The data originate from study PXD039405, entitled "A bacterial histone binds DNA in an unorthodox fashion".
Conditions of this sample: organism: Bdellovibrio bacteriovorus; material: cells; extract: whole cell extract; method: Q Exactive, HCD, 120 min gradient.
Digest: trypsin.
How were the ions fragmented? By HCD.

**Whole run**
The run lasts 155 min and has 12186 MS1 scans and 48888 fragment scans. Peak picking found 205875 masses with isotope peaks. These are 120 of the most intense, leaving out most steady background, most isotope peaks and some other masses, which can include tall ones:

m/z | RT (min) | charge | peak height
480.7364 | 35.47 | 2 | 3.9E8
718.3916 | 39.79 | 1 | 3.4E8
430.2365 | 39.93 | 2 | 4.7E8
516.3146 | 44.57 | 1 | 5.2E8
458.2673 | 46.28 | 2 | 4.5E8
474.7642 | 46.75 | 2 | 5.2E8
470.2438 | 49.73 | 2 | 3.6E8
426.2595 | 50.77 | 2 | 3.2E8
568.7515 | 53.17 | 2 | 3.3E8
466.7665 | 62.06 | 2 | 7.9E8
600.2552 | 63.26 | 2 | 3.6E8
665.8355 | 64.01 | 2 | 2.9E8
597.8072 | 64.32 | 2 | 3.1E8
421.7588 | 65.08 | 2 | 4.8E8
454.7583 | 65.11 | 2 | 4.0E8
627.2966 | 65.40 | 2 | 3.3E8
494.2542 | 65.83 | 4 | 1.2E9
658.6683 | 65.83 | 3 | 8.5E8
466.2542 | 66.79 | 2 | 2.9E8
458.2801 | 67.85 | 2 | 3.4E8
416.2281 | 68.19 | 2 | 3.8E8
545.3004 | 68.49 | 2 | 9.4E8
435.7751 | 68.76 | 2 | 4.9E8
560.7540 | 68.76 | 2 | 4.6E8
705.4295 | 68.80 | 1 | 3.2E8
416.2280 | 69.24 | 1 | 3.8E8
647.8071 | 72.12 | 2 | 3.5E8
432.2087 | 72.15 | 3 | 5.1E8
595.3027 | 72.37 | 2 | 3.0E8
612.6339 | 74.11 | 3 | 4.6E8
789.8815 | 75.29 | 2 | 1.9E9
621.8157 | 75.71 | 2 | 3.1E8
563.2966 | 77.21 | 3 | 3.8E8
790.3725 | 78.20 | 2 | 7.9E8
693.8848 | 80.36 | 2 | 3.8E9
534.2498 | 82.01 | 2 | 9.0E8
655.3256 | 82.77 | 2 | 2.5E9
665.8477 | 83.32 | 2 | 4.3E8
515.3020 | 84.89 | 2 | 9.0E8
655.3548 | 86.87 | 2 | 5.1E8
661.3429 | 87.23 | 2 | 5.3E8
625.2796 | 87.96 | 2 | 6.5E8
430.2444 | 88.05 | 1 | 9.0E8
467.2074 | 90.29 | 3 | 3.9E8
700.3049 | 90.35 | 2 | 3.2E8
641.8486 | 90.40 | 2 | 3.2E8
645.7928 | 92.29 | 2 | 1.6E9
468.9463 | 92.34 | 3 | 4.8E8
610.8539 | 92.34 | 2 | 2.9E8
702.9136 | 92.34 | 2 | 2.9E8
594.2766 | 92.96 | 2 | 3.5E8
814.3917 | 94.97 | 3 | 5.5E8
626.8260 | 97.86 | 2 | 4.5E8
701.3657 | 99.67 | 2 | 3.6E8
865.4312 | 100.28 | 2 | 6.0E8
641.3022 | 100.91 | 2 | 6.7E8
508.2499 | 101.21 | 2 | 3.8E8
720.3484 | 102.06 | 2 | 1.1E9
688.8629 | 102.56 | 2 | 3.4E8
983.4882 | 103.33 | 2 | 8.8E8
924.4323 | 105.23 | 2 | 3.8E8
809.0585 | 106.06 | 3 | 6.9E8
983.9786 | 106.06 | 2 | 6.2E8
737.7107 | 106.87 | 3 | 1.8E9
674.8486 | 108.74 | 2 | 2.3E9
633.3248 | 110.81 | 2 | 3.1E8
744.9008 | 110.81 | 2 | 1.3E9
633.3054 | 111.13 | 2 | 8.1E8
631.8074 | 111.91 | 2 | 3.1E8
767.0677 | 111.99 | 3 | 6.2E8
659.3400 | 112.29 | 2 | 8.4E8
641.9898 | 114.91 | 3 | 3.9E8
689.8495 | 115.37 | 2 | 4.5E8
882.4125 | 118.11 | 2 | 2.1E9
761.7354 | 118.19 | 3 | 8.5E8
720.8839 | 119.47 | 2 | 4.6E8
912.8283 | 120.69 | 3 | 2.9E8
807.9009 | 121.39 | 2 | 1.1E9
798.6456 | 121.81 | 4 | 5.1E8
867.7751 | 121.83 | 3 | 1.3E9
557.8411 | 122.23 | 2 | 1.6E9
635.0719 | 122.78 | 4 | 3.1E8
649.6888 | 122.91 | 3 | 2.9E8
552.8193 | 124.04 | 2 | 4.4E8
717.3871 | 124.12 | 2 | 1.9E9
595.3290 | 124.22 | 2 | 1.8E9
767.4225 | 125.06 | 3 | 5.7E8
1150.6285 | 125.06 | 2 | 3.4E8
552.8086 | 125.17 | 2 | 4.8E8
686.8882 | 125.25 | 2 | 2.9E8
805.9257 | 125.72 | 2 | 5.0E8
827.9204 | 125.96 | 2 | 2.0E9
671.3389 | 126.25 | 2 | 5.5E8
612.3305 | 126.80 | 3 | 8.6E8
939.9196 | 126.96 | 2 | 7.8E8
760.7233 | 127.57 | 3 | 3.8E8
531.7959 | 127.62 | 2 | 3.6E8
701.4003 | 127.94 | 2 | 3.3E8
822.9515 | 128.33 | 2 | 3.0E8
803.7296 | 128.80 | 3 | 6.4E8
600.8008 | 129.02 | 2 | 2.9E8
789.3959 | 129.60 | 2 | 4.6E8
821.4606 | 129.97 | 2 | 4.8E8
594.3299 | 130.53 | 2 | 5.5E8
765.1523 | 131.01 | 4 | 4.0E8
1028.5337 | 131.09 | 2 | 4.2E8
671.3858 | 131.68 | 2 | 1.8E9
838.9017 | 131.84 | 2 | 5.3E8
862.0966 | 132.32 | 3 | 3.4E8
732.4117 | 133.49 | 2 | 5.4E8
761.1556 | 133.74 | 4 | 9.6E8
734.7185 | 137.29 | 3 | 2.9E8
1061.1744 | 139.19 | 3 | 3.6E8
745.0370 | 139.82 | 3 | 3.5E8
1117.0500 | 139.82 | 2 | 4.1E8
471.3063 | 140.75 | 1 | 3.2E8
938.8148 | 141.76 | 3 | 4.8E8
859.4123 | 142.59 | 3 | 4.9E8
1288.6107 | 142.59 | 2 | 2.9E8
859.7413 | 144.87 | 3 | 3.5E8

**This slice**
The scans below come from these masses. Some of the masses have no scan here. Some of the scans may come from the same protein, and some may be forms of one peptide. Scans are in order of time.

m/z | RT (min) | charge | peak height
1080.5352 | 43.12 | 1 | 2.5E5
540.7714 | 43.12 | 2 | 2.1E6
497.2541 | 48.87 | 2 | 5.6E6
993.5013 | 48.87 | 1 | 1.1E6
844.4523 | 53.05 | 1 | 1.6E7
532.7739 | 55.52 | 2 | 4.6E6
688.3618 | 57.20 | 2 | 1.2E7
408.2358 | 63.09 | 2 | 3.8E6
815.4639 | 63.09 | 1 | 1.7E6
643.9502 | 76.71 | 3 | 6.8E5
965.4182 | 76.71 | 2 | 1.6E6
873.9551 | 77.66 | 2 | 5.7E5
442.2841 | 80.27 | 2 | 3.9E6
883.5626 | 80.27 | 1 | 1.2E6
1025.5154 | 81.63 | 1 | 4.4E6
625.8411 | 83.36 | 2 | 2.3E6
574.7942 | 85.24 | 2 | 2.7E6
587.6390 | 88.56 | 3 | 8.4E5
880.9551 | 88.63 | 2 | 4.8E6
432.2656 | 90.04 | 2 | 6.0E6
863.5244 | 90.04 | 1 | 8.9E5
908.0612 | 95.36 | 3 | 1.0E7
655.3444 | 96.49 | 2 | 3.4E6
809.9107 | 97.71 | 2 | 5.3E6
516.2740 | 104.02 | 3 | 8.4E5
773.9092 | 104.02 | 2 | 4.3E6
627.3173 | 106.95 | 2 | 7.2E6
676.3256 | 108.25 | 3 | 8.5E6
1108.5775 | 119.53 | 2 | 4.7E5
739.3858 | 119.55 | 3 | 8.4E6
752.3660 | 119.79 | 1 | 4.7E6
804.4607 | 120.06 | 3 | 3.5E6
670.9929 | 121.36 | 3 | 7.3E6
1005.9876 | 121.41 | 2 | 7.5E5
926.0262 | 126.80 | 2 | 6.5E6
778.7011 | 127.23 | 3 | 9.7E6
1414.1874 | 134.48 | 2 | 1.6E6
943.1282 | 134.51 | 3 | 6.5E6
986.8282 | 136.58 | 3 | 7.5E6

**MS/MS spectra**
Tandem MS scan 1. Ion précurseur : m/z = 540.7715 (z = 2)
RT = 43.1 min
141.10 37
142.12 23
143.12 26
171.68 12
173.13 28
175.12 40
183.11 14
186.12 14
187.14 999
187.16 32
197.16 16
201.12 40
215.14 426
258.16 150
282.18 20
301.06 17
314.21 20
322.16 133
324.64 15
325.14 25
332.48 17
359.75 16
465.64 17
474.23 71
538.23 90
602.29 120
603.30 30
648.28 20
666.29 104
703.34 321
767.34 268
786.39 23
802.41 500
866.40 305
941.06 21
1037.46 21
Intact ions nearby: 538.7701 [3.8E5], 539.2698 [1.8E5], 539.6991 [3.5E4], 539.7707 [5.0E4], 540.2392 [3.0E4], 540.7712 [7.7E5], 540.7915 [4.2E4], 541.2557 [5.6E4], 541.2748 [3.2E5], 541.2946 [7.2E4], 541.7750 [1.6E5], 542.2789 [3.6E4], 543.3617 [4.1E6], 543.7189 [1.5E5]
What each peak is:
y1+: 175.12
y2+: 322.16
y4+: 538.23
y5+: 666.29
y6+: 767.34
y7+: 866.40
b2+: 215.14
b3+: 314.21
y2-CH4SO+: 258.16
y4-CH4SO+: 474.23
y5-CH4SO+: 602.29
y5-H2O+: 648.28
y5-H2O++: 324.64
y6-CH4SO+: 703.34
y7-CH4SO+: 802.41
a2+: 187.14
internal VT-CO: 173.13
internal VT-H2O: 183.11
internal VT: 201.12
Sequences that fit:
1. TIVTQTDM(ox)R (confidence 99%)
Source protein: Pkn protein (pkn, Q6MIK7)

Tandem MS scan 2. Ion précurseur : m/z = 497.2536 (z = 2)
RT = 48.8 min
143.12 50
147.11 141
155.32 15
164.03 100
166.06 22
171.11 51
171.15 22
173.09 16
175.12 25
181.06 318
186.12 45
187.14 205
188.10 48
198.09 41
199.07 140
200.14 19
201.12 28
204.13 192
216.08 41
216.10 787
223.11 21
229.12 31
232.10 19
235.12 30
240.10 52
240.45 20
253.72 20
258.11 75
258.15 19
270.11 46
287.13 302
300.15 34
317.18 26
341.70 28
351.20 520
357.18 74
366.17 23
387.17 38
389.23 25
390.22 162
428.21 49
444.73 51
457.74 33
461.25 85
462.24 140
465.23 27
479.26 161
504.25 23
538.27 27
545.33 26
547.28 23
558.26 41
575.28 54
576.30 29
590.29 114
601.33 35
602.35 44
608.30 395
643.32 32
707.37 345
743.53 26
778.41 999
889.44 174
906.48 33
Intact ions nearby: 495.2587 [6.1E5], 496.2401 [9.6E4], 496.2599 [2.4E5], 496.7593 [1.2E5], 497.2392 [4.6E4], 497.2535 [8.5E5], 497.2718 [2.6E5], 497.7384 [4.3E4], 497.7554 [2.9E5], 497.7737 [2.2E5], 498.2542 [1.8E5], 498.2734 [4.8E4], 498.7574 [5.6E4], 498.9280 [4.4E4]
What each peak is:
y1+: 147.11
y2+: 204.13
y3+: 351.20
y4+: 479.26
y5+: 608.30
y6+: 707.37
y7+: 778.41
b2+: 216.10
b3+: 287.13
y2-H2O+: 186.12
y4-H2O+: 461.25
y4-NH3+: 462.24
y5-H2O+: 590.29
y8-NH3+: 889.44
y8-H2O++: 444.73
b2-H2O+: 198.09
b2-NH3+: 199.07
b3-NH3+: 270.11
a2+: 188.10
internal AV-CO: 143.12
internal AV: 171.11
internal VE-CO: 201.12
internal VE: 229.12
internal EQ-H2O: 240.10
internal EQ: 258.11
internal AVE: 300.15
internal VEQ: 357.18
internal QAVE: 428.21
internal VEQF: 504.25
Sequences that fit:
1. SQAVEQFGK (confidence 99%)
Source protein: Pkn protein (pkn, Q6MIK7)

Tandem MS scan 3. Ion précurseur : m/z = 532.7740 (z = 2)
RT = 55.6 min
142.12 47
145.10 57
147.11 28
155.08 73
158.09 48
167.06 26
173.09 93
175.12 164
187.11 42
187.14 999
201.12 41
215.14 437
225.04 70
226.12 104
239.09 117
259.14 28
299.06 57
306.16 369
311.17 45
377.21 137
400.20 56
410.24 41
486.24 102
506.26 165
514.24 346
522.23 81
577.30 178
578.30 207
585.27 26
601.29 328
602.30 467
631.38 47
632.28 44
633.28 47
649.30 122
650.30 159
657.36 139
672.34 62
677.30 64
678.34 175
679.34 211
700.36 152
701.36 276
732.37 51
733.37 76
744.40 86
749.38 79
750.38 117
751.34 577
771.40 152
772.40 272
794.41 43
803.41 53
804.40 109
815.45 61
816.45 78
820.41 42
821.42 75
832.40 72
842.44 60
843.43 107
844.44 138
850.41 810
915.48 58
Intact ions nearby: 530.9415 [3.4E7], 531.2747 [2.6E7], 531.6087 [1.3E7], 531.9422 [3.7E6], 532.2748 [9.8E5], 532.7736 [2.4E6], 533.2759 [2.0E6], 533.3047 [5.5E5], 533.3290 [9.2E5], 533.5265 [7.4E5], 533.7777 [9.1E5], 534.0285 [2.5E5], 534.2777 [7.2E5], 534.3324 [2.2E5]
Relative to scan 1, the neutral mass is about 15.99 Da lighter. The peaks in common include scan 1's b2+ and y1+. Moved by the same mass: scan 1's y2+ to 306.16, y4+ to 522.23, y5+ to 650.30, y6+ to 751.34, y7+ to 850.41.
What each peak is:
y1+: 175.12
y2+: 306.16
y4+: 522.23
y5+: 650.30
y6+: 751.34
y7+: 850.41
b2+: 215.14
y1-NH3+: 158.09
y5-H2O+: 632.28
y7-H2O+: 832.40
a2+: 187.14
Sequences that fit:
1. TIVTQTDMR (confidence 99%)
Source protein: Pkn protein (pkn, Q6MIK7)

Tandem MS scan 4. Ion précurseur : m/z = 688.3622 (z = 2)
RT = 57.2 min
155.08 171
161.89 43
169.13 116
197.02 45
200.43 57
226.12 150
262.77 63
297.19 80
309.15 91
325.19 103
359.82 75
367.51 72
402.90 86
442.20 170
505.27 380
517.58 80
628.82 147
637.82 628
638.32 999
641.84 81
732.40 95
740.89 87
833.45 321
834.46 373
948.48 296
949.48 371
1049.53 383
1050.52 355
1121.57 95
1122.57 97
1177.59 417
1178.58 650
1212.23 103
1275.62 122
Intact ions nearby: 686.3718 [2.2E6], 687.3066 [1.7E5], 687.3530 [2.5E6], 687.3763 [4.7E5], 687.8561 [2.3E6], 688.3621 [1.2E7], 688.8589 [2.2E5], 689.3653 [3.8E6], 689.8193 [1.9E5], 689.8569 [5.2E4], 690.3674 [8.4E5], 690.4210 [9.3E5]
What each peak is:
y4+: 505.27
y6+: 732.40
y7+: 833.45
y8+: 948.48
y9+: 1049.53
y11+: 1177.59
y12++: 637.82
b4+: 325.19
y12-H2O++: 628.82
a2+: 169.13
a4+: 297.19
internal PGA: 226.12
internal PGATD: 442.20
y12++ iso1: 638.32
y7+ iso1: 834.46
y8+ iso1: 949.48
y11+ iso1: 1178.58
Sequences that fit:
1. VPGATDTNITQTR selected as M+2 (confidence 90%)
Source protein: Pkn protein (pkn, Q6MIK7)

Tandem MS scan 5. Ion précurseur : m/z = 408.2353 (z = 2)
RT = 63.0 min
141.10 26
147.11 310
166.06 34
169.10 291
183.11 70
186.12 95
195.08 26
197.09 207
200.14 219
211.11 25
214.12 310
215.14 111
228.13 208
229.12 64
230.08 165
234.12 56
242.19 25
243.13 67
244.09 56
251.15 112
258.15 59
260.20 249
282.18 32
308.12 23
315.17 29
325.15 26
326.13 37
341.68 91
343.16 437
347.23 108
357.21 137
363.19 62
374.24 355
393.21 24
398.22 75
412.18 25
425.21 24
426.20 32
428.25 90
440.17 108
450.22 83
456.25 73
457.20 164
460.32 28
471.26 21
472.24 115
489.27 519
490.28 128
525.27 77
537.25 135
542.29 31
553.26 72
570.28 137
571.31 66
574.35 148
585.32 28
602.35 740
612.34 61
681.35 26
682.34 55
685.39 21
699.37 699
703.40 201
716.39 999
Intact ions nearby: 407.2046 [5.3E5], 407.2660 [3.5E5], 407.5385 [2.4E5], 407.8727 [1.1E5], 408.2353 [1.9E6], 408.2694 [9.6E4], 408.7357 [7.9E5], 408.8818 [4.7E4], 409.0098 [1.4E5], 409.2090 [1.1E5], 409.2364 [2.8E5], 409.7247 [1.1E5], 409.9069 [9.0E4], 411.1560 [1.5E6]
What each peak is:
y1+: 147.11
y2+: 260.20
y3+: 374.24
y4+: 489.27
y5+: 602.35
y6+: 716.39
b2+: 214.12
y2-H2O+: 242.19
y3-NH3+: 357.21
y4-H2O+: 471.26
y4-NH3+: 472.24
y5-NH3+: 585.32
y6-NH3+: 699.37
b2-NH3+: 197.09
b4-NH3+: 425.21
a2+: 186.12
internal NL-CO: 200.14
internal NL: 228.13
internal LD: 229.12
internal DN: 230.08
internal NLD: 343.16
internal LDNL: 456.25
internal NLDN: 457.20
Sequences that fit:
1. VNLDNLK (confidence 99%)
Source protein: Pkn protein (pkn, Q6MIK7)
Further peaks fit a co-eluting peptide: IHFDGLSSSEK (3+), giving b2+ 251.15, y3+ 363.19, b3+ 398.22, y4+ 450.22, y5+ 537.25

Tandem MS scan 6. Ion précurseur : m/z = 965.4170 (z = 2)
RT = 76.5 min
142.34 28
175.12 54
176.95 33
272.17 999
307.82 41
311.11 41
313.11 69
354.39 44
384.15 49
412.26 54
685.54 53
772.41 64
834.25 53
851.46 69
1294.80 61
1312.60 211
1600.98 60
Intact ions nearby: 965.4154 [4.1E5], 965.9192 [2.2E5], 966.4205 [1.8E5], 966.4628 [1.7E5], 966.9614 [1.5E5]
What each peak is:
y1+: 175.12
y2+: 272.17
y7+: 772.41
y12+: 1312.60
b3+: 384.15
internal YM(ox): 311.11
Sequences that fit:
1. YGYM(ox)SPEQADGQSIDPR (confidence 90%)
Source protein: Pkn protein (pkn, Q6MIK7)

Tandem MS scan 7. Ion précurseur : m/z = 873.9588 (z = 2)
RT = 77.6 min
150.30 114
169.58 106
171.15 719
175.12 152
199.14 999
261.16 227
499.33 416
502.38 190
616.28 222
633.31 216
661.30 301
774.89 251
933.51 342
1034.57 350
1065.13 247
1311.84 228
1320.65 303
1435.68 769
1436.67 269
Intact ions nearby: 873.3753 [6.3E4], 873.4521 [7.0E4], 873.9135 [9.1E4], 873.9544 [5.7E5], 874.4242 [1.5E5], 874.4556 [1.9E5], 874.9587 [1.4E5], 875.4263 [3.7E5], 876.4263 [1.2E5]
What each peak is:
y4+: 499.33
y8+: 933.51
y9+: 1034.57
y12+: 1320.65
y13+: 1435.68
y14++: 774.89
b2+: 199.14
a2+: 171.15
Sequences that fit:
1. VVIDGNDTGEFTPVRK (confidence 90%)
Source protein: Pkn protein (pkn, Q6MIK7)

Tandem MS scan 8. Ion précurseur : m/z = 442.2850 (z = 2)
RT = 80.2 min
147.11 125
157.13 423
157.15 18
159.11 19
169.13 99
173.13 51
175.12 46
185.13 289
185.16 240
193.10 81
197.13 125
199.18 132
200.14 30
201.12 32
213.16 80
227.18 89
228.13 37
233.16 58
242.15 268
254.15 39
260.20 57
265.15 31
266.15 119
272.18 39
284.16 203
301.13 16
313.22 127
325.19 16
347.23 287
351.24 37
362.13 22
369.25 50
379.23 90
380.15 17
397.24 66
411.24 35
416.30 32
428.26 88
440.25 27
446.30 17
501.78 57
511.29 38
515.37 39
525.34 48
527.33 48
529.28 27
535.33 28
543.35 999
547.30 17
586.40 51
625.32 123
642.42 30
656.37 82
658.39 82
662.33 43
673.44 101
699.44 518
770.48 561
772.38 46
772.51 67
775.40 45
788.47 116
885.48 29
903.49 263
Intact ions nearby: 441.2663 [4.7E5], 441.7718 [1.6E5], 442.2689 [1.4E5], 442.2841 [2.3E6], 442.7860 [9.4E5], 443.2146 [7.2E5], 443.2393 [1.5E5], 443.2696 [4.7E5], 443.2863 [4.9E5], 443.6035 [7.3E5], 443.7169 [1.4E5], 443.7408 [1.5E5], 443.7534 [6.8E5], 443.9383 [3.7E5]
What each peak is:
y1+: 147.11
y2+: 260.20
y3+: 347.23
y4+: 446.30
y5+: 543.35
y5++: 272.18
y6+: 642.42
y7+: 699.44
y8+: 770.48
b2+: 185.13
b3+: 242.15
y5-H2O+: 525.34
a2+: 157.13
internal VP-CO: 169.13
internal SI-CO: 173.13
internal VP: 197.13
internal SI: 201.12
internal AGV: 228.13
internal GVP: 254.15
internal PVS-H2O: 266.15
internal PVS: 284.16
internal AGVP: 325.19
internal PVSI: 397.24
Sequences that fit:
1. IAGVPVSIK (confidence 99%)
Source protein: Pkn protein (pkn, Q6MIK7)

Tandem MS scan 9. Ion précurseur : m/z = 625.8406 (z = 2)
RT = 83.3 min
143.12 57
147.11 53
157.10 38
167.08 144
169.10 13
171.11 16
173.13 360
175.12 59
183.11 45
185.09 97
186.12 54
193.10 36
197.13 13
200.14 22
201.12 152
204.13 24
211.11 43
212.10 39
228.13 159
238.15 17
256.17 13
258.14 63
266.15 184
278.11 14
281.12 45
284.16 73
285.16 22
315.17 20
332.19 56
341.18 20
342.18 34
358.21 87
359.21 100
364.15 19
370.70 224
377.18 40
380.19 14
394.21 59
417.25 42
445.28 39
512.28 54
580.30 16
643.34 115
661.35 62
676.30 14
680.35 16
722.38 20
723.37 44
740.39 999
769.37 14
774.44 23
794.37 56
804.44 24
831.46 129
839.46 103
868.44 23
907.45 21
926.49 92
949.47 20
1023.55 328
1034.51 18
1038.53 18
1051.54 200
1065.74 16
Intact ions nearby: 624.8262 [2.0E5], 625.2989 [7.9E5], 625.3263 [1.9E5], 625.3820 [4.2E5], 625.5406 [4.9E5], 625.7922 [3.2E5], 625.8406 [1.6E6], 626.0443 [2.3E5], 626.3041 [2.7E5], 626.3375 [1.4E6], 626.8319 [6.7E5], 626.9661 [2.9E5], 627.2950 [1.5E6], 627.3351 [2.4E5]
What each peak is:
y1+: 175.12
y3+: 417.25
y5+: 643.34
y6+: 740.39
y6++: 370.70
y7+: 839.46
y8+: 926.49
y9+: 1023.55
y9++: 512.28
b2+: 228.13
y6-H2O+: 722.38
y6-NH3+: 723.37
b2-NH3+: 211.11
b4-H2O+: 394.21
a2+: 200.14
internal PS-CO: 157.10
internal PS-H2O: 167.08
internal PS: 185.09
internal VP: 197.13
internal NP: 212.10
internal PSV-H2O: 266.15
internal PSV: 284.16
Sequences that fit:
1. INPSVPPELER (confidence 99%)
Source protein: Pkn protein (pkn, Q6MIK7)
Further peaks fit a co-eluting peptide: TVGYGLSEIQGK (2+), giving y1+ 147.11, b2+ 201.12, y2+ 204.13, b3+ 258.14, y3+ 332.19, y4+ 445.28, y6+ 661.35, y7+ 774.44, y8+ 831.46, y10+ 1051.54

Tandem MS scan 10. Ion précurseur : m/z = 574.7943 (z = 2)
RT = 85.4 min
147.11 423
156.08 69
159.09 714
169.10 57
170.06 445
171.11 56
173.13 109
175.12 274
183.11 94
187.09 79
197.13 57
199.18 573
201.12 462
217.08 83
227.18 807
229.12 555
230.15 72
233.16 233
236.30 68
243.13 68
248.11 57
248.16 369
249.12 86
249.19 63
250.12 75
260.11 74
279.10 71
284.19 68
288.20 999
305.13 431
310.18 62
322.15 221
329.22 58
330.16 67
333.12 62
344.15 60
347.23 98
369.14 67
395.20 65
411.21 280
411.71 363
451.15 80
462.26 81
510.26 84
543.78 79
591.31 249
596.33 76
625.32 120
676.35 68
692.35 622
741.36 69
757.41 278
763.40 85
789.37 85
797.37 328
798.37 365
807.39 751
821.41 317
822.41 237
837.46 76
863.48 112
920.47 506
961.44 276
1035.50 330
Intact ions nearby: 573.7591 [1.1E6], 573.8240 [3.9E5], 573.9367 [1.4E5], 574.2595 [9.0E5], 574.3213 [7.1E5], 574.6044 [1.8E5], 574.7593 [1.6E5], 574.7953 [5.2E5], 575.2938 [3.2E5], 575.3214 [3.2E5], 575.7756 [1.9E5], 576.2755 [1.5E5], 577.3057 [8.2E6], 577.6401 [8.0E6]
What each peak is:
y1+: 175.12
y2+: 288.20
y5+: 591.31
y6+: 692.35
y7+: 807.39
y8+: 920.47
y9+: 1035.50
b2+: 229.12
y7-H2O+: 789.37
y7-H2O++: 395.20
a2+: 201.12
internal LDT: 330.16
Sequences that fit:
1. LDLDTSTDIR (confidence 70%)
2. LDIDTSTDIR (confidence 25%)
Source protein: Pkn protein (pkn, Q6MIK7)
Further peaks fit a co-eluting peptide: WYGDYDVTK (2+), giving y1+ 147.11, y2+ 248.16, y3+ 347.23, y4+ 462.26, y5+ 625.32, y7+ 797.37

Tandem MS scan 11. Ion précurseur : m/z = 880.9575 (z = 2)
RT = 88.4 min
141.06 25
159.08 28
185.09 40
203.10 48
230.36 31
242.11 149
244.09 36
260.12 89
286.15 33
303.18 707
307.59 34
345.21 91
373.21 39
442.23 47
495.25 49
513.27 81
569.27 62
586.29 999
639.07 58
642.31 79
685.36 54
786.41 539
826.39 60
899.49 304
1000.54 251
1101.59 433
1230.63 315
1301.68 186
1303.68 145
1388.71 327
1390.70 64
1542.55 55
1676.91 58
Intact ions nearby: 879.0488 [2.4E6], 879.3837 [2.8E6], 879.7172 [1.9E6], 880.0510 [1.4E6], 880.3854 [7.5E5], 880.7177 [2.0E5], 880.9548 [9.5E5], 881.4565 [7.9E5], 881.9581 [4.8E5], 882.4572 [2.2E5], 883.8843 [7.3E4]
What each peak is:
y2+: 303.18
y5+: 586.29
y6+: 685.36
y7+: 786.41
y8+: 899.49
y9+: 1000.54
y10+: 1101.59
y11+: 1230.63
y12+: 1301.68
y13+: 1388.71
b2+: 203.10
b3+: 260.12
b4+: 373.21
y2-NH3+: 286.15
y5-NH3+: 569.27
b2-H2O+: 185.09
b3-H2O+: 242.11
b5-H2O+: 442.23
b6-H2O+: 513.27
b7-H2O+: 642.31
a4+: 345.21
internal TG-H2O: 141.06
internal TG: 159.08
internal DQ: 244.09
Sequences that fit:
1. TTGLSAETTITVPADQR (confidence 99%)
Source protein: Pkn protein (pkn, Q6MIK7)

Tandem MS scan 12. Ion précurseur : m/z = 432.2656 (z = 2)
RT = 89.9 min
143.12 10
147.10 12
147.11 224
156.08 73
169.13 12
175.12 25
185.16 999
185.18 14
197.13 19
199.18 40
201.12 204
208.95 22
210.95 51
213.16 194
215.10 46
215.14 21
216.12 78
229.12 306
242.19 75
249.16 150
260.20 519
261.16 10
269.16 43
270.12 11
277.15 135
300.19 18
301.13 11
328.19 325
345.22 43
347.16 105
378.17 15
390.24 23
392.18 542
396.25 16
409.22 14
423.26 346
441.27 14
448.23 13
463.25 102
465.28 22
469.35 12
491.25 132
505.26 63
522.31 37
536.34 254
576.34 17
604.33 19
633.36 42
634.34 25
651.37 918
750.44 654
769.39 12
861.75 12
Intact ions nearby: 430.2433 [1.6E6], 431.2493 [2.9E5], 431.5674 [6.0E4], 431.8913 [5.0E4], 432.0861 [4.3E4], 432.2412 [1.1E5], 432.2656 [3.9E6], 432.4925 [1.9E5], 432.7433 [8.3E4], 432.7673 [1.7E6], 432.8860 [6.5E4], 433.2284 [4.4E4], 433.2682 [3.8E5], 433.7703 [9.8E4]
What each peak is:
y1+: 147.11
y2+: 260.20
y3+: 423.26
y4+: 536.34
y5+: 651.37
y6+: 750.44
b2+: 213.16
b3+: 328.19
b4+: 441.27
b5+: 604.33
y2-H2O+: 242.19
y5-H2O+: 633.36
y5-NH3+: 634.34
a2+: 185.16
a3+: 300.19
a5+: 576.34
internal DL-CO: 201.12
internal VD: 215.10
internal DL: 229.12
internal LY-CO: 249.16
internal LY: 277.15
internal LYL: 390.24
internal DLY: 392.18
internal VDLY: 491.25
internal DLYL: 505.26
Sequences that fit:
1. IVDLYLK (confidence 99%)
Source protein: Pkn protein (pkn, Q6MIK7)

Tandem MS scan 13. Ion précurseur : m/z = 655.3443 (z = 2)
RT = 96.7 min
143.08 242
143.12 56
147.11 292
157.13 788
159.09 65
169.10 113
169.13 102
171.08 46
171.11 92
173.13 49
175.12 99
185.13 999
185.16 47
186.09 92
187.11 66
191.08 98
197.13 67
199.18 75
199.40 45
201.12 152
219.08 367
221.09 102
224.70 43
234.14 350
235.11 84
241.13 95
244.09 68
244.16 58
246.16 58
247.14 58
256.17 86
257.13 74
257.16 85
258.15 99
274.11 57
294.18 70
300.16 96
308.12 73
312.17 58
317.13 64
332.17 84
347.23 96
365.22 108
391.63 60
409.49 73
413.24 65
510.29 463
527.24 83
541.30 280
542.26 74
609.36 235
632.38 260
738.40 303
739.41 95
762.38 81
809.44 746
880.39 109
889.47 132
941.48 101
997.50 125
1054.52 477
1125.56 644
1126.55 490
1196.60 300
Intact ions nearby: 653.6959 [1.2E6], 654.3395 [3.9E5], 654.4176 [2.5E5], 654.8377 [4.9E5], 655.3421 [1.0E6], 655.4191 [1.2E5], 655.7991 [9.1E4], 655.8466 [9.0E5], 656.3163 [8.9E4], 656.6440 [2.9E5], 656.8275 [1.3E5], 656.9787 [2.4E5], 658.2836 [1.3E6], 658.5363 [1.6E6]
What each peak is:
y1+: 147.11
y2+: 234.14
y3+: 347.23
y4+: 510.29
y5+: 609.36
y6+: 738.40
y7+: 809.44
y9+: 997.50
y10+: 1054.52
y11+: 1125.56
y12+: 1196.60
b2+: 185.13
b3+: 256.17
a2+: 157.13
internal AA: 143.08
internal LS-CO: 173.13
internal AGG: 186.09
internal LS: 201.12
internal AAGG: 257.13
internal AEV: 300.16
Sequences that fit:
1. LAAGGMAEVYLSK (confidence 99%)
Source protein: Pkn protein (pkn, Q6MIK7)

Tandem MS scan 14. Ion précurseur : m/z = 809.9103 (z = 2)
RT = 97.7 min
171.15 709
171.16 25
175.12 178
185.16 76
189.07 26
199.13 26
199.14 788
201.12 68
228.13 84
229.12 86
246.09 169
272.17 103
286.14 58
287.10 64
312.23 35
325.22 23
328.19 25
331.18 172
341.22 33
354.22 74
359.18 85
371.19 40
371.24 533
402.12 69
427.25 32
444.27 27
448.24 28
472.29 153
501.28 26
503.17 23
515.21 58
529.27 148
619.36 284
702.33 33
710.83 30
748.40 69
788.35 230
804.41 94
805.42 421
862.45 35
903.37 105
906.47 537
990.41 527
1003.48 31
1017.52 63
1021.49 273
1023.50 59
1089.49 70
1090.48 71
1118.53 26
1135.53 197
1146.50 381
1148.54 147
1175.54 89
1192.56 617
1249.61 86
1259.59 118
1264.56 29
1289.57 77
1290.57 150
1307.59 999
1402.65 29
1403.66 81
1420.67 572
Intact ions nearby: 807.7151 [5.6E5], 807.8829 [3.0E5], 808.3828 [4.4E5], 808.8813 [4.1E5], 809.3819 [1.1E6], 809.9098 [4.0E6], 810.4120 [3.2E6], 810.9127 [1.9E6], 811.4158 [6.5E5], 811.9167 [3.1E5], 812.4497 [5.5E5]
Compared with scan 7, this peptide measures about 128.10 Da lighter. The peaks in common include that scan's b2+. Moved by the same mass: scan 7's y4+ to 371.24 (y3+ here), y8+ to 805.42 (y7+ here), y9+ to 906.47 (y8+ here), y12+ to 1192.56 (y11+ here), y13+ to 1307.59 (y12+ here).
What each peak is:
y1+: 175.12
y3+: 371.24
y4+: 472.29
y5+: 619.36
y6+: 748.40
y7+: 805.42
y8+: 906.47
y9+: 1021.49
y10+: 1135.53
y11+: 1192.56
y12+: 1307.59
y13+: 1420.67
b2+: 199.14
b3+: 312.23
y3-NH3+: 354.22
y9-H2O+: 1003.48
y12-H2O+: 1289.57
y12-NH3+: 1290.57
y13-H2O+: 1402.65
a2+: 171.15
internal ID-CO: 201.12
internal ID: 229.12
internal IDG: 286.14
internal DGN: 287.10
internal VID: 328.19
internal DGND: 402.12
Sequences that fit:
1. VVIDGNDTGEFTPVR (confidence 99%)
Source protein: Pkn protein (pkn, Q6MIK7)

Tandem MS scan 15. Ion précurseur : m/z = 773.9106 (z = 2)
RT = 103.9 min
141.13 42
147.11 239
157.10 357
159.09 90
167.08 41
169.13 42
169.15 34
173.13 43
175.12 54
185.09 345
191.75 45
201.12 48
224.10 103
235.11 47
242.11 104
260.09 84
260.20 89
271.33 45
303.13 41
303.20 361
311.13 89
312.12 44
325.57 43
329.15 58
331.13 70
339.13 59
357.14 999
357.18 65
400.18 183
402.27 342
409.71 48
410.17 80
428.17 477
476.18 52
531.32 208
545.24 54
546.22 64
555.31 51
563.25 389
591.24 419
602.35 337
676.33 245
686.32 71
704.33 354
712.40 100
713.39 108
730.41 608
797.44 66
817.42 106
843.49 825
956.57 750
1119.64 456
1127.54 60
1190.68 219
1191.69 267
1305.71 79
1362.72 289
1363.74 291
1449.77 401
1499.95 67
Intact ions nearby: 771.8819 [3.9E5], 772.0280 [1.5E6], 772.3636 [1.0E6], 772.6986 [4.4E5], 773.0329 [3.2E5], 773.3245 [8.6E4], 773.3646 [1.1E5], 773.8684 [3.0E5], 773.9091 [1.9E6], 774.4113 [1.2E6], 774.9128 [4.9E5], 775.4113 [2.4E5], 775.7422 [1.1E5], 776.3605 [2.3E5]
What each peak is:
y1+: 147.11
y3+: 303.20
y4+: 402.27
y5+: 531.32
y6+: 602.35
y7+: 730.41
y8+: 843.49
y9+: 956.57
y10+: 1119.64
y11+: 1190.68
y12+: 1305.71
y13+: 1362.72
y14+: 1449.77
b2+: 185.09
b3+: 242.11
b4+: 357.14
b5+: 428.17
b6+: 591.24
b7+: 704.33
b8+: 817.42
y7-H2O+: 712.40
y7-NH3+: 713.39
b2-H2O+: 167.08
b3-H2O+: 224.10
b4-H2O+: 339.13
b5-H2O+: 410.17
b7-H2O+: 686.32
b11-H2O+: 1127.54
a2+: 157.10
a4+: 329.15
a5+: 400.18
a6+: 563.25
a7+: 676.33
internal AY: 235.11
internal SGD: 260.09
internal SGDA: 331.13
y11+ iso1: 1191.69
y13+ iso1: 1363.74
Sequences that fit:
1. PSGDAYLIQAEVGVK (confidence 99%)
Source protein: Pkn protein (pkn, Q6MIK7)

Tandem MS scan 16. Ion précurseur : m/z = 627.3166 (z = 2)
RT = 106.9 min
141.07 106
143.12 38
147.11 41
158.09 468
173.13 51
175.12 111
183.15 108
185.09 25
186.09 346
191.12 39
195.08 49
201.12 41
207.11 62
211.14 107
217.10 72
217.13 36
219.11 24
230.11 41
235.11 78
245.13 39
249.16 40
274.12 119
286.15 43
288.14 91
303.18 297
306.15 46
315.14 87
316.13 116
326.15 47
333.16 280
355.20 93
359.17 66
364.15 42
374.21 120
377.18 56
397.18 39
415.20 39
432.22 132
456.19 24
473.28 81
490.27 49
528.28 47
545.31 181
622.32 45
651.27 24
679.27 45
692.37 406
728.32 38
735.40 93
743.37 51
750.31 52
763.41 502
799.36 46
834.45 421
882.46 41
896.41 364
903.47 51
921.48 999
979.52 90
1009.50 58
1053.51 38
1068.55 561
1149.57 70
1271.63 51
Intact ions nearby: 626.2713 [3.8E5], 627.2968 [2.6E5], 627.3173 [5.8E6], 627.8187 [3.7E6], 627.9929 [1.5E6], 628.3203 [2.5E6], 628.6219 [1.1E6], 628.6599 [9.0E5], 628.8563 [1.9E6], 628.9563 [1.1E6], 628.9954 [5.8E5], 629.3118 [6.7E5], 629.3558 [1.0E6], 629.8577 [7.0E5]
What each peak is:
y1+: 175.12
y2+: 303.18
y3+: 432.22
y4+: 545.31
y5+: 692.37
y6+: 763.41
y7+: 834.45
y8+: 921.48
y9+: 1068.55
b2+: 186.09
b3+: 333.16
y2-NH3+: 286.15
y3-NH3+: 415.20
y4-NH3+: 528.28
y8-H2O+: 903.47
b3-H2O+: 315.14
b3-NH3+: 316.13
a2+: 158.09
internal AF-CO: 191.12
internal FS-CO: 207.11
internal FS-H2O: 217.10
internal AF: 219.11
internal SAA: 230.11
internal FS: 235.11
internal AFS-H2O: 288.14
internal AFS: 306.15
internal AFSA: 377.18
Sequences that fit:
1. NAFSAAFLEQR (confidence 99%)
Source protein: Pkn protein (pkn, Q6MIK7)
Further peaks fit a co-eluting peptide: ETGIPLYVLPAEDEHAK (3+), giving y1+ 147.11, y6+ 728.32, y7+ 799.36, y8+ 896.41, y9+ 1009.50, y11+ 1271.63

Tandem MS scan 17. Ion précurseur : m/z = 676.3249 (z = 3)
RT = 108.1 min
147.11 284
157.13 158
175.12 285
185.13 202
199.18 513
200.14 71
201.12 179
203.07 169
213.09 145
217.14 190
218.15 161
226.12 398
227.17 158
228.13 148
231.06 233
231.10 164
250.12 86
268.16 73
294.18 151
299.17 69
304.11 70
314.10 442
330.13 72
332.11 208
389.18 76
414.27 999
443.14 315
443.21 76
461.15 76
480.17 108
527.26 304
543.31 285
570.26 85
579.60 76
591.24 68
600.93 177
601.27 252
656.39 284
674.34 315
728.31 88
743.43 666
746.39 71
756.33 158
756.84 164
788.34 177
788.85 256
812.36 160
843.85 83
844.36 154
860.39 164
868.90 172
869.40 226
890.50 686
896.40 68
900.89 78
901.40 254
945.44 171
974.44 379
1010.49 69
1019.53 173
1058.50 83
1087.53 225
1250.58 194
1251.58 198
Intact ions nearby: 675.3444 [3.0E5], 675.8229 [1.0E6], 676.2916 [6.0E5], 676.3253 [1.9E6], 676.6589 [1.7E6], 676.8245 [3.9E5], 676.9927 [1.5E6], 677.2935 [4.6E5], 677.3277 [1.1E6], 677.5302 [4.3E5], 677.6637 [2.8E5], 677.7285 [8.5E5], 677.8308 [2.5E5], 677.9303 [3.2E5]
What each peak is:
y1+: 175.12
y5+: 527.26
y6+: 674.34
y8+: 860.39
y9+: 974.44
y10+: 1087.53
y11+: 1250.58
b2+: 185.13
b3+: 299.17
a2+: 157.13
y11+ iso1: 1251.58
Sequences that fit:
1. IANYSDIYINDAFGASHR (confidence 90%)
Source protein: Phosphoglycerate kinase (pgk, P62410)
Further peaks fit a co-eluting peptide: DDTEFSLEPVAK (2+), giving y1+ 147.11, y2+ 218.15, b2+ 231.06, b3+ 332.11, y4+ 414.27, b4+ 461.15, y5+ 543.31, y6+ 656.39, y7+ 743.43, y8+ 890.50

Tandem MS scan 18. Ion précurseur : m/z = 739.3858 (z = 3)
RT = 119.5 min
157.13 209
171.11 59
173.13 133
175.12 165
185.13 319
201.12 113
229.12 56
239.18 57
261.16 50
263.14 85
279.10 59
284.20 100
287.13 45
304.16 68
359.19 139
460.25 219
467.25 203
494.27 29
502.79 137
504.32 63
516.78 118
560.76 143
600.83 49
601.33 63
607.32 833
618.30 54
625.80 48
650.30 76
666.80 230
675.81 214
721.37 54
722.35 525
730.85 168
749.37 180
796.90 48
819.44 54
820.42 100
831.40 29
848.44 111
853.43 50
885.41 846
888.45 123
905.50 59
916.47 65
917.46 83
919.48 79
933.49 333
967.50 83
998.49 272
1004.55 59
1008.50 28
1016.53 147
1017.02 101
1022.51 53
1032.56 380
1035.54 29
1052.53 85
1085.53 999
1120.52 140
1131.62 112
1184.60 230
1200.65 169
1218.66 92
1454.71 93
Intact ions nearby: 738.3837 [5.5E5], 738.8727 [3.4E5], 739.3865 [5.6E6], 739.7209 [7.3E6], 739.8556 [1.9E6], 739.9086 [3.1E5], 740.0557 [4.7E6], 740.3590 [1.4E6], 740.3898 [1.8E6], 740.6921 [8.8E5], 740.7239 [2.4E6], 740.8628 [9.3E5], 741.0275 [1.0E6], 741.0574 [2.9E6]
What each peak is:
y1+: 175.12
y2+: 304.16
y4+: 460.25
y5+: 607.32
y6+: 722.35
y7+: 885.41
y8+: 998.49
y9+: 1085.53
y10+: 1184.60
y13+: 1454.71
y15++: 853.43
b2+: 185.13
b3+: 284.20
b8+: 819.44
b9+: 933.49
b9++: 467.25
b10+: 1032.56
b10++: 516.78
b11+: 1131.62
b12+: 1218.66
y2-NH3+: 287.13
b9-NH3+: 916.47
b12-H2O+: 1200.65
b12-H2O++: 600.83
b15-NH3++: 796.90
a2+: 157.13
internal AV: 171.11
internal SI-CO: 173.13
internal SI: 201.12
internal VE: 229.12
internal YD: 279.10
b12-H2O++ iso1: 601.33
Sequences that fit:
1. IAVNLNHGNVVSIYDFGVER (confidence 99%)
Source protein: Pkn protein (pkn, Q6MIK7)

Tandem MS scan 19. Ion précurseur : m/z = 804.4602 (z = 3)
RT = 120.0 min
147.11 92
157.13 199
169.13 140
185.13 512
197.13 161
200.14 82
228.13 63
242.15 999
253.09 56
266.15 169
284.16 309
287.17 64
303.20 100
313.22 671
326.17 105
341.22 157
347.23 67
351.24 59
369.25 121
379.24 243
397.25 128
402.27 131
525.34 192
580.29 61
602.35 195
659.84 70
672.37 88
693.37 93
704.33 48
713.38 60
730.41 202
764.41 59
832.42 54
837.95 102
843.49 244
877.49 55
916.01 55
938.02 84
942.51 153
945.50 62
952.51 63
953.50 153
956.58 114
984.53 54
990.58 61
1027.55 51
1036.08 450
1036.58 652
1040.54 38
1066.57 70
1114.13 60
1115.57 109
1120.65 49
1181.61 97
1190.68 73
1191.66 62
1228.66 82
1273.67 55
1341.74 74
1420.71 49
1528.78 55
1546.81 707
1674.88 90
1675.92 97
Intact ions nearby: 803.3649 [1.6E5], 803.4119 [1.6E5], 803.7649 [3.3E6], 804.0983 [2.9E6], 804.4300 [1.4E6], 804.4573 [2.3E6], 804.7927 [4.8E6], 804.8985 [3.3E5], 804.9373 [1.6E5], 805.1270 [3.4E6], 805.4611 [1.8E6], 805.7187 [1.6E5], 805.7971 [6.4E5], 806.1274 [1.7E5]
Compared with scan 15, this peptide measures about 864.55 Da heavier. Recurring here: that scan's y1+, y3+, y4+, y6+, y7+, y8+, y9+ and y11+.
What each peak is:
y1+: 147.11
y3+: 303.20
y4+: 402.27
y6+: 602.35
y7+: 730.41
y8+: 843.49
y9+: 956.58
y11+: 1190.68
y15+: 1546.81
y16++: 837.95
y18++: 938.02
y20++: 1036.08
y22++: 1114.13
b2+: 185.13
b3+: 242.15
b4+: 341.22
y7-NH3+: 713.38
y15-H2O+: 1528.78
y20-NH3++: 1027.55
a2+: 157.13
a4+: 313.22
internal VP-CO: 169.13
internal VP: 197.13
internal AGV: 228.13
internal PVS-H2O: 266.15
internal PVS: 284.16
internal PVSI: 397.25
internal PVSIK: 525.34
y20++ iso1: 1036.58
Sequences that fit:
1. IAGVPVSIKPSGDAYLIQAEVGVK (confidence 99%)
Source protein: Pkn protein (pkn, Q6MIK7)
Further peaks fit a co-eluting peptide: GSGIQHIALLTHDINYSLESLK (3+), giving y3+ 347.23, b6+ 580.29, b8+ 764.41, b9+ 877.49, y9+ 1066.57

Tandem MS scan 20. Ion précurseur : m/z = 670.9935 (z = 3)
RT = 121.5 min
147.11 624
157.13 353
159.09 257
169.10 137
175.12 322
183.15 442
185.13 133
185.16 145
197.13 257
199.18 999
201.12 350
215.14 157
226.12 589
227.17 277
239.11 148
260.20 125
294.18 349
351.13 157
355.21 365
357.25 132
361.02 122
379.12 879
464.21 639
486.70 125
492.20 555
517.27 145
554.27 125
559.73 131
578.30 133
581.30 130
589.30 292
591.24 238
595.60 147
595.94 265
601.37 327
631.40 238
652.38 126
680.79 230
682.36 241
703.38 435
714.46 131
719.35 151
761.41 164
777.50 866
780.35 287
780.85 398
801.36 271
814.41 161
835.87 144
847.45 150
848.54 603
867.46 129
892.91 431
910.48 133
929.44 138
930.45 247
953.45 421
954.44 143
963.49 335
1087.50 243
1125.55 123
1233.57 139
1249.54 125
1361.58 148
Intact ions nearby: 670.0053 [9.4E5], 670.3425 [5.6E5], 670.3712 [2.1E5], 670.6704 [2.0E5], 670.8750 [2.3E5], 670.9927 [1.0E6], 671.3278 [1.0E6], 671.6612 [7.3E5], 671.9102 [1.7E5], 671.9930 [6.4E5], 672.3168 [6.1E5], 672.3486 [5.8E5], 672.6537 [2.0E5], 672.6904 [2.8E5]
What each peak is:
y1+: 147.11
y2+: 294.18
y4+: 554.27
y6+: 814.41
y7+: 929.44
y12++: 780.35
y14++: 892.91
y14+++: 595.60
b2+: 227.17
y13-NH3++: 835.87
a2+: 199.18
y14+++ iso1: 595.94
y12++ iso1: 780.85
Sequences that fit:
1. ILPQYSDHQDFIEMFK (confidence 90%)
Source protein: Pkn protein (pkn, Q6MIK7)

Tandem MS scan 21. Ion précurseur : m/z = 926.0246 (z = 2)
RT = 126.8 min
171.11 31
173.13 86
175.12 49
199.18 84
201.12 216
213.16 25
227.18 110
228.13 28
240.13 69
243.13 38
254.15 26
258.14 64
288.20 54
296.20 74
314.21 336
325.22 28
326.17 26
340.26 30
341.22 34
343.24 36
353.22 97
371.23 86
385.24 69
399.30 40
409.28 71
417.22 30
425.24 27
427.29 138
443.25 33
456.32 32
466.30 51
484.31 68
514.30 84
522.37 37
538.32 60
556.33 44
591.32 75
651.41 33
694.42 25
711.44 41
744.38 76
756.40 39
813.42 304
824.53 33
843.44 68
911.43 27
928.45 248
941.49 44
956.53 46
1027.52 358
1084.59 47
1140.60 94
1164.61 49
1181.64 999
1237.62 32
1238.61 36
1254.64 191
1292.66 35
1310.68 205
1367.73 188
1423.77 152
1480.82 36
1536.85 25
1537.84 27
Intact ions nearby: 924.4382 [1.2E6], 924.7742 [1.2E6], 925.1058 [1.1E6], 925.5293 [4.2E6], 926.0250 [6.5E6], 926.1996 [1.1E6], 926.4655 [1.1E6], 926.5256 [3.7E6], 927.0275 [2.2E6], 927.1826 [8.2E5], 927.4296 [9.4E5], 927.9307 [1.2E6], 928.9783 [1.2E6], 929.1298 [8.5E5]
What each peak is:
y1+: 175.12
y2+: 288.20
y4+: 514.30
y7+: 756.40
y8+: 813.42
y9+: 928.45
y10+: 1027.52
y11+: 1140.60
y12+: 1254.64
y13+: 1367.73
y14+: 1480.82
b2+: 171.11
b3+: 258.14
b4+: 371.23
b5+: 484.31
b7+: 711.44
b8+: 824.53
y9-NH3+: 911.43
y12-NH3+: 1237.62
b3-H2O+: 240.13
b4-H2O+: 353.22
b5-H2O+: 466.30
b7-NH3+: 694.42
a4+: 343.24
a5+: 456.32
internal SLI-H2O: 296.20
internal SLI: 314.21
internal LII: 340.26
internal IIN: 341.22
internal ASLI: 385.24
internal SLII: 427.29
y12-NH3+ iso1: 1238.61
Sequences that fit:
1. VASLIINIVN(deam)GGANPELR (confidence 99%)
Source protein: Pkn protein (pkn, Q6MIK7)

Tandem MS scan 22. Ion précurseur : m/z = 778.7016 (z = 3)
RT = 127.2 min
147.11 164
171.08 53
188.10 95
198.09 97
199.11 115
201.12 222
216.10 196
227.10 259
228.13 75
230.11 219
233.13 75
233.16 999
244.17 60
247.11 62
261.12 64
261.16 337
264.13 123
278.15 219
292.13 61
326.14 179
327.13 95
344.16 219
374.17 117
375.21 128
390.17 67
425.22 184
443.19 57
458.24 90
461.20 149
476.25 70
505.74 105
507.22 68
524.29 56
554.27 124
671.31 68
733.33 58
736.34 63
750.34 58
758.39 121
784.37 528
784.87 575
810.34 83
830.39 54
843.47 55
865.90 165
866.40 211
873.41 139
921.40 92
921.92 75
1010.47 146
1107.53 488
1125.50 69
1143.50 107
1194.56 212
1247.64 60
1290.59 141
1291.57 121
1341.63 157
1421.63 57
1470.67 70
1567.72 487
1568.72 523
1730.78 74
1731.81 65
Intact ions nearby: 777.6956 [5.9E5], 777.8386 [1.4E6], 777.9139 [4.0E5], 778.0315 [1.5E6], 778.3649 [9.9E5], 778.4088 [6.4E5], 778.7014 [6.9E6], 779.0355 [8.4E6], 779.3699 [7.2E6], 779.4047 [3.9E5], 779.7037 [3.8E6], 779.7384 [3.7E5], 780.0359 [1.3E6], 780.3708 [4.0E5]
What each peak is:
y1+: 147.11
y2+: 278.15
y3+: 425.22
y4+: 524.29
y6+: 758.39
y7+: 873.41
y8+: 1010.47
y8++: 505.74
y9+: 1107.53
y9++: 554.27
y10+: 1194.56
y11+: 1341.63
y11++: 671.31
y12+: 1470.67
y13+: 1567.72
y13++: 784.37
y14+: 1730.78
y14++: 865.90
b2+: 261.16
b3+: 375.21
b4+: 476.25
y2-NH3+: 261.12
b4-H2O+: 458.24
b6-NH3+: 750.34
a2+: 233.16
internal NT-CO: 188.10
internal NT-H2O: 198.09
internal PE-CO: 199.11
internal NT: 216.10
internal PE: 227.10
internal LN: 228.13
internal TQ: 230.11
internal QY-CO: 264.13
internal QY: 292.13
internal NTQ-H2O: 326.14
internal NTQ: 344.16
internal PEF: 374.17
internal YPE: 390.17
internal PEFS: 461.20
internal NTQY: 507.22
y13++ iso1: 784.87
y14++ iso1: 866.40
y13+ iso1: 1568.72
Sequences that fit:
1. FLNTQYPEFSPHDFSVFMK (confidence 99%)
Source protein: Pkn protein (pkn, Q6MIK7)

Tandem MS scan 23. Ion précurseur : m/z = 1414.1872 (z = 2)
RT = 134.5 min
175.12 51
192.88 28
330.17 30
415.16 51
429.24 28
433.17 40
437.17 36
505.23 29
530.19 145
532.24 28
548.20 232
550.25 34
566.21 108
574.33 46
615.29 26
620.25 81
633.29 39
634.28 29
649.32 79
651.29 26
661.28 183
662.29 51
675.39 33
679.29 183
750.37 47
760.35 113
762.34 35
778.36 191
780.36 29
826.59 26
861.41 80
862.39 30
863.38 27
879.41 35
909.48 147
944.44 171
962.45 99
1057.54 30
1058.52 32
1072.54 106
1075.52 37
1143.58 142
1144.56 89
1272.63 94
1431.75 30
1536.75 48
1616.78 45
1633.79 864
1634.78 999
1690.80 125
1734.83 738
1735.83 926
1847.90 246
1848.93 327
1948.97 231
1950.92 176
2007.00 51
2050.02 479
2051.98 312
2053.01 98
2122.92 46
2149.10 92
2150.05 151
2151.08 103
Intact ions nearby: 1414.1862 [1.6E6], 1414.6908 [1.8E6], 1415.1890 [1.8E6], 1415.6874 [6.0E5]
What each peak is:
y1+: 175.12
y5+: 574.33
y6+: 675.39
y8+: 909.48
y9+: 1072.54
y10+: 1143.58
y11+: 1272.63
y13+: 1536.75
y14+: 1633.79
y15+: 1734.83
y16+: 1847.90
y17+: 1948.97
y18+: 2050.02
y19+: 2149.10
b5+: 566.21
b6+: 679.29
b7+: 778.36
b8+: 879.41
y14-NH3+: 1616.78
b4-H2O+: 433.17
b5-H2O+: 548.20
b6-H2O+: 661.28
b7-H2O+: 760.35
b8-H2O+: 861.41
b9-H2O+: 962.45
b10-H2O+: 1075.52
a7+: 750.37
internal TDL: 330.17
internal TDLV: 429.24
y14+ iso1: 1634.78
y15+ iso1: 1735.83
Sequences that fit:
1. EGYTDLVTTITPTYEAYSFTGTLQR (confidence 99%)
Source protein: Pkn protein (pkn, Q6MIK7)

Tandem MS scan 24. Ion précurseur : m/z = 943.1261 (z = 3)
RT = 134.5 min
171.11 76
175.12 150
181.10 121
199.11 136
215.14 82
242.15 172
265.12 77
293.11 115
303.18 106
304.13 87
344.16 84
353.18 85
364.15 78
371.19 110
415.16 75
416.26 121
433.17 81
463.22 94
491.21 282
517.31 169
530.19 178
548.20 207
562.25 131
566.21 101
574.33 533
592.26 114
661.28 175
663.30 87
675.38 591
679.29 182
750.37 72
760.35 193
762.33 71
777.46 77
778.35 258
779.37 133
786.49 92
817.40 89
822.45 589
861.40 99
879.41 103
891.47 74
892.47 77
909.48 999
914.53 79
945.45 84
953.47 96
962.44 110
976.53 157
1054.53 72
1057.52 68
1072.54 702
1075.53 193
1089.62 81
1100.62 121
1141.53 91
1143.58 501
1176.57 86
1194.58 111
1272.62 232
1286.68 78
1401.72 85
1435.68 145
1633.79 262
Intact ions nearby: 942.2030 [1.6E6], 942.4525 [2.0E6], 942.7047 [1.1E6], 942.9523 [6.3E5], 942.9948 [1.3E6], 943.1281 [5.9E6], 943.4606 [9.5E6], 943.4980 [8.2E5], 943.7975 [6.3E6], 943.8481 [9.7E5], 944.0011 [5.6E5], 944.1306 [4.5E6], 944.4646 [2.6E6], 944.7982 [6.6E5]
Same neutral mass as scan 23, in a different charge state and at about the same time. Shared peaks include that scan's y1+, y5+, y6+, y8+, y9+, y10+, y11+ and y14+.
What each peak is:
y1+: 175.12
y2+: 303.18
y3+: 416.26
y4+: 517.31
y5+: 574.33
y6+: 675.38
y7+: 822.45
y8+: 909.48
y9+: 1072.54
y10+: 1143.58
y11+: 1272.62
y12+: 1435.68
y14+: 1633.79
y14++: 817.40
b5+: 566.21
b6+: 679.29
b7+: 778.35
b8+: 879.41
b11+: 1194.58
y8-H2O+: 891.47
y9-H2O+: 1054.53
b4-H2O+: 433.17
b5-H2O+: 548.20
b6-H2O+: 661.28
b7-H2O+: 760.35
b8-H2O+: 861.40
b9-H2O+: 962.44
b10-H2O+: 1075.53
b11-H2O+: 1176.57
internal TP-CO: 171.11
internal TP-H2O: 181.10
internal TP: 199.11
internal TI: 215.14
internal LQ: 242.15
internal YT: 265.12
internal YE: 293.11
internal YEA: 364.15
internal TPTY: 463.22
internal PTYE: 491.21
internal PTYEA: 562.25
y8-H2O+ iso1: 892.47
Sequences that fit:
1. EGYTDLVTTITPTYEAYSFTGTLQR (confidence 99%)
Source protein: Pkn protein (pkn, Q6MIK7)

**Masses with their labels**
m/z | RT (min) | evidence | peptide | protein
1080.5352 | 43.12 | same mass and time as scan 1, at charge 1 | TIVTQTDM(ox)R | pkn
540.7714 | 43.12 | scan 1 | TIVTQTDM(ox)R | pkn
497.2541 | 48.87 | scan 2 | SQAVEQFGK | pkn
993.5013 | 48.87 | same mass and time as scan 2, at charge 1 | SQAVEQFGK | pkn
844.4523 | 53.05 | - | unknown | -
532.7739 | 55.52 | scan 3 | TIVTQTDMR | pkn
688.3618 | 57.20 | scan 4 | VPGATDTNITQTR selected as M+2 | pkn
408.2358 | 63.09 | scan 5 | VNLDNLK | pkn
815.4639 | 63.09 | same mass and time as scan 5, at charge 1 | VNLDNLK | pkn
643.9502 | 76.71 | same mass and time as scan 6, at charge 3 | YGYM(ox)SPEQADGQSIDPR | pkn
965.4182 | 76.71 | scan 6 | YGYM(ox)SPEQADGQSIDPR | pkn
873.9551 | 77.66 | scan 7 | VVIDGNDTGEFTPVRK | pkn
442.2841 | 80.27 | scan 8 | IAGVPVSIK | pkn
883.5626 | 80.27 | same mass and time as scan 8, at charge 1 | IAGVPVSIK | pkn
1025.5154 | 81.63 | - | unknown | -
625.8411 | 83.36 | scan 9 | INPSVPPELER | pkn
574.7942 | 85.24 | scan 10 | LDLDTSTDIR (I or L uncertain) | pkn
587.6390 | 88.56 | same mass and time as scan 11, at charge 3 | TTGLSAETTITVPADQR | pkn
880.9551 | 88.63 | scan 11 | TTGLSAETTITVPADQR | pkn
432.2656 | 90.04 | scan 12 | IVDLYLK | pkn
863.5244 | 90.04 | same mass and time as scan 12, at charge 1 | IVDLYLK | pkn
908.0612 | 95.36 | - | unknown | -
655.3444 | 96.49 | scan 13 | LAAGGMAEVYLSK | pkn
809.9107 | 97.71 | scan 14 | VVIDGNDTGEFTPVR | pkn
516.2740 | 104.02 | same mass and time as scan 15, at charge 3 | PSGDAYLIQAEVGVK | pkn
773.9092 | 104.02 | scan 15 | PSGDAYLIQAEVGVK | pkn
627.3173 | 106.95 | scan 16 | NAFSAAFLEQR | pkn
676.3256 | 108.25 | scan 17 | IANYSDIYINDAFGASHR | pgk
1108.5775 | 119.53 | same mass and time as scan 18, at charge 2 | IAVNLNHGNVVSIYDFGVER | pkn
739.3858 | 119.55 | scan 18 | IAVNLNHGNVVSIYDFGVER | pkn
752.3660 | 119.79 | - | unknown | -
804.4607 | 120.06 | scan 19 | IAGVPVSIKPSGDAYLIQAEVGVK | pkn
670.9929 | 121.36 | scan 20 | ILPQYSDHQDFIEMFK | pkn
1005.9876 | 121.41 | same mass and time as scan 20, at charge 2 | ILPQYSDHQDFIEMFK | pkn
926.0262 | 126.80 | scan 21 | VASLIINIVN(deam)GGANPELR | pkn
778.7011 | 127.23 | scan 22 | FLNTQYPEFSPHDFSVFMK | pkn
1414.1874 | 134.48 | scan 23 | EGYTDLVTTITPTYEAYSFTGTLQR | pkn
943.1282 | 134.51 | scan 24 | EGYTDLVTTITPTYEAYSFTGTLQR | pkn
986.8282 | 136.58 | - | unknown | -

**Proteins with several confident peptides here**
- Scans 1, 2, 3, 4, 5, 6, 7, 8, 9, 10, 11, 12, 13, 14, 15, 16, 18, 19, 20, 21, 22, 23 and 24: 21 peptides of Pkn protein (pkn, Q6MIK7). These scans cover residues 2-10, 17-29, 45-60, 65-84, 190-206, 249-259, 286-315, 334-342, 363-379, 389-401, 523-538, 553-577, 581-622, 629-645 and 647-653 of its 653 residues.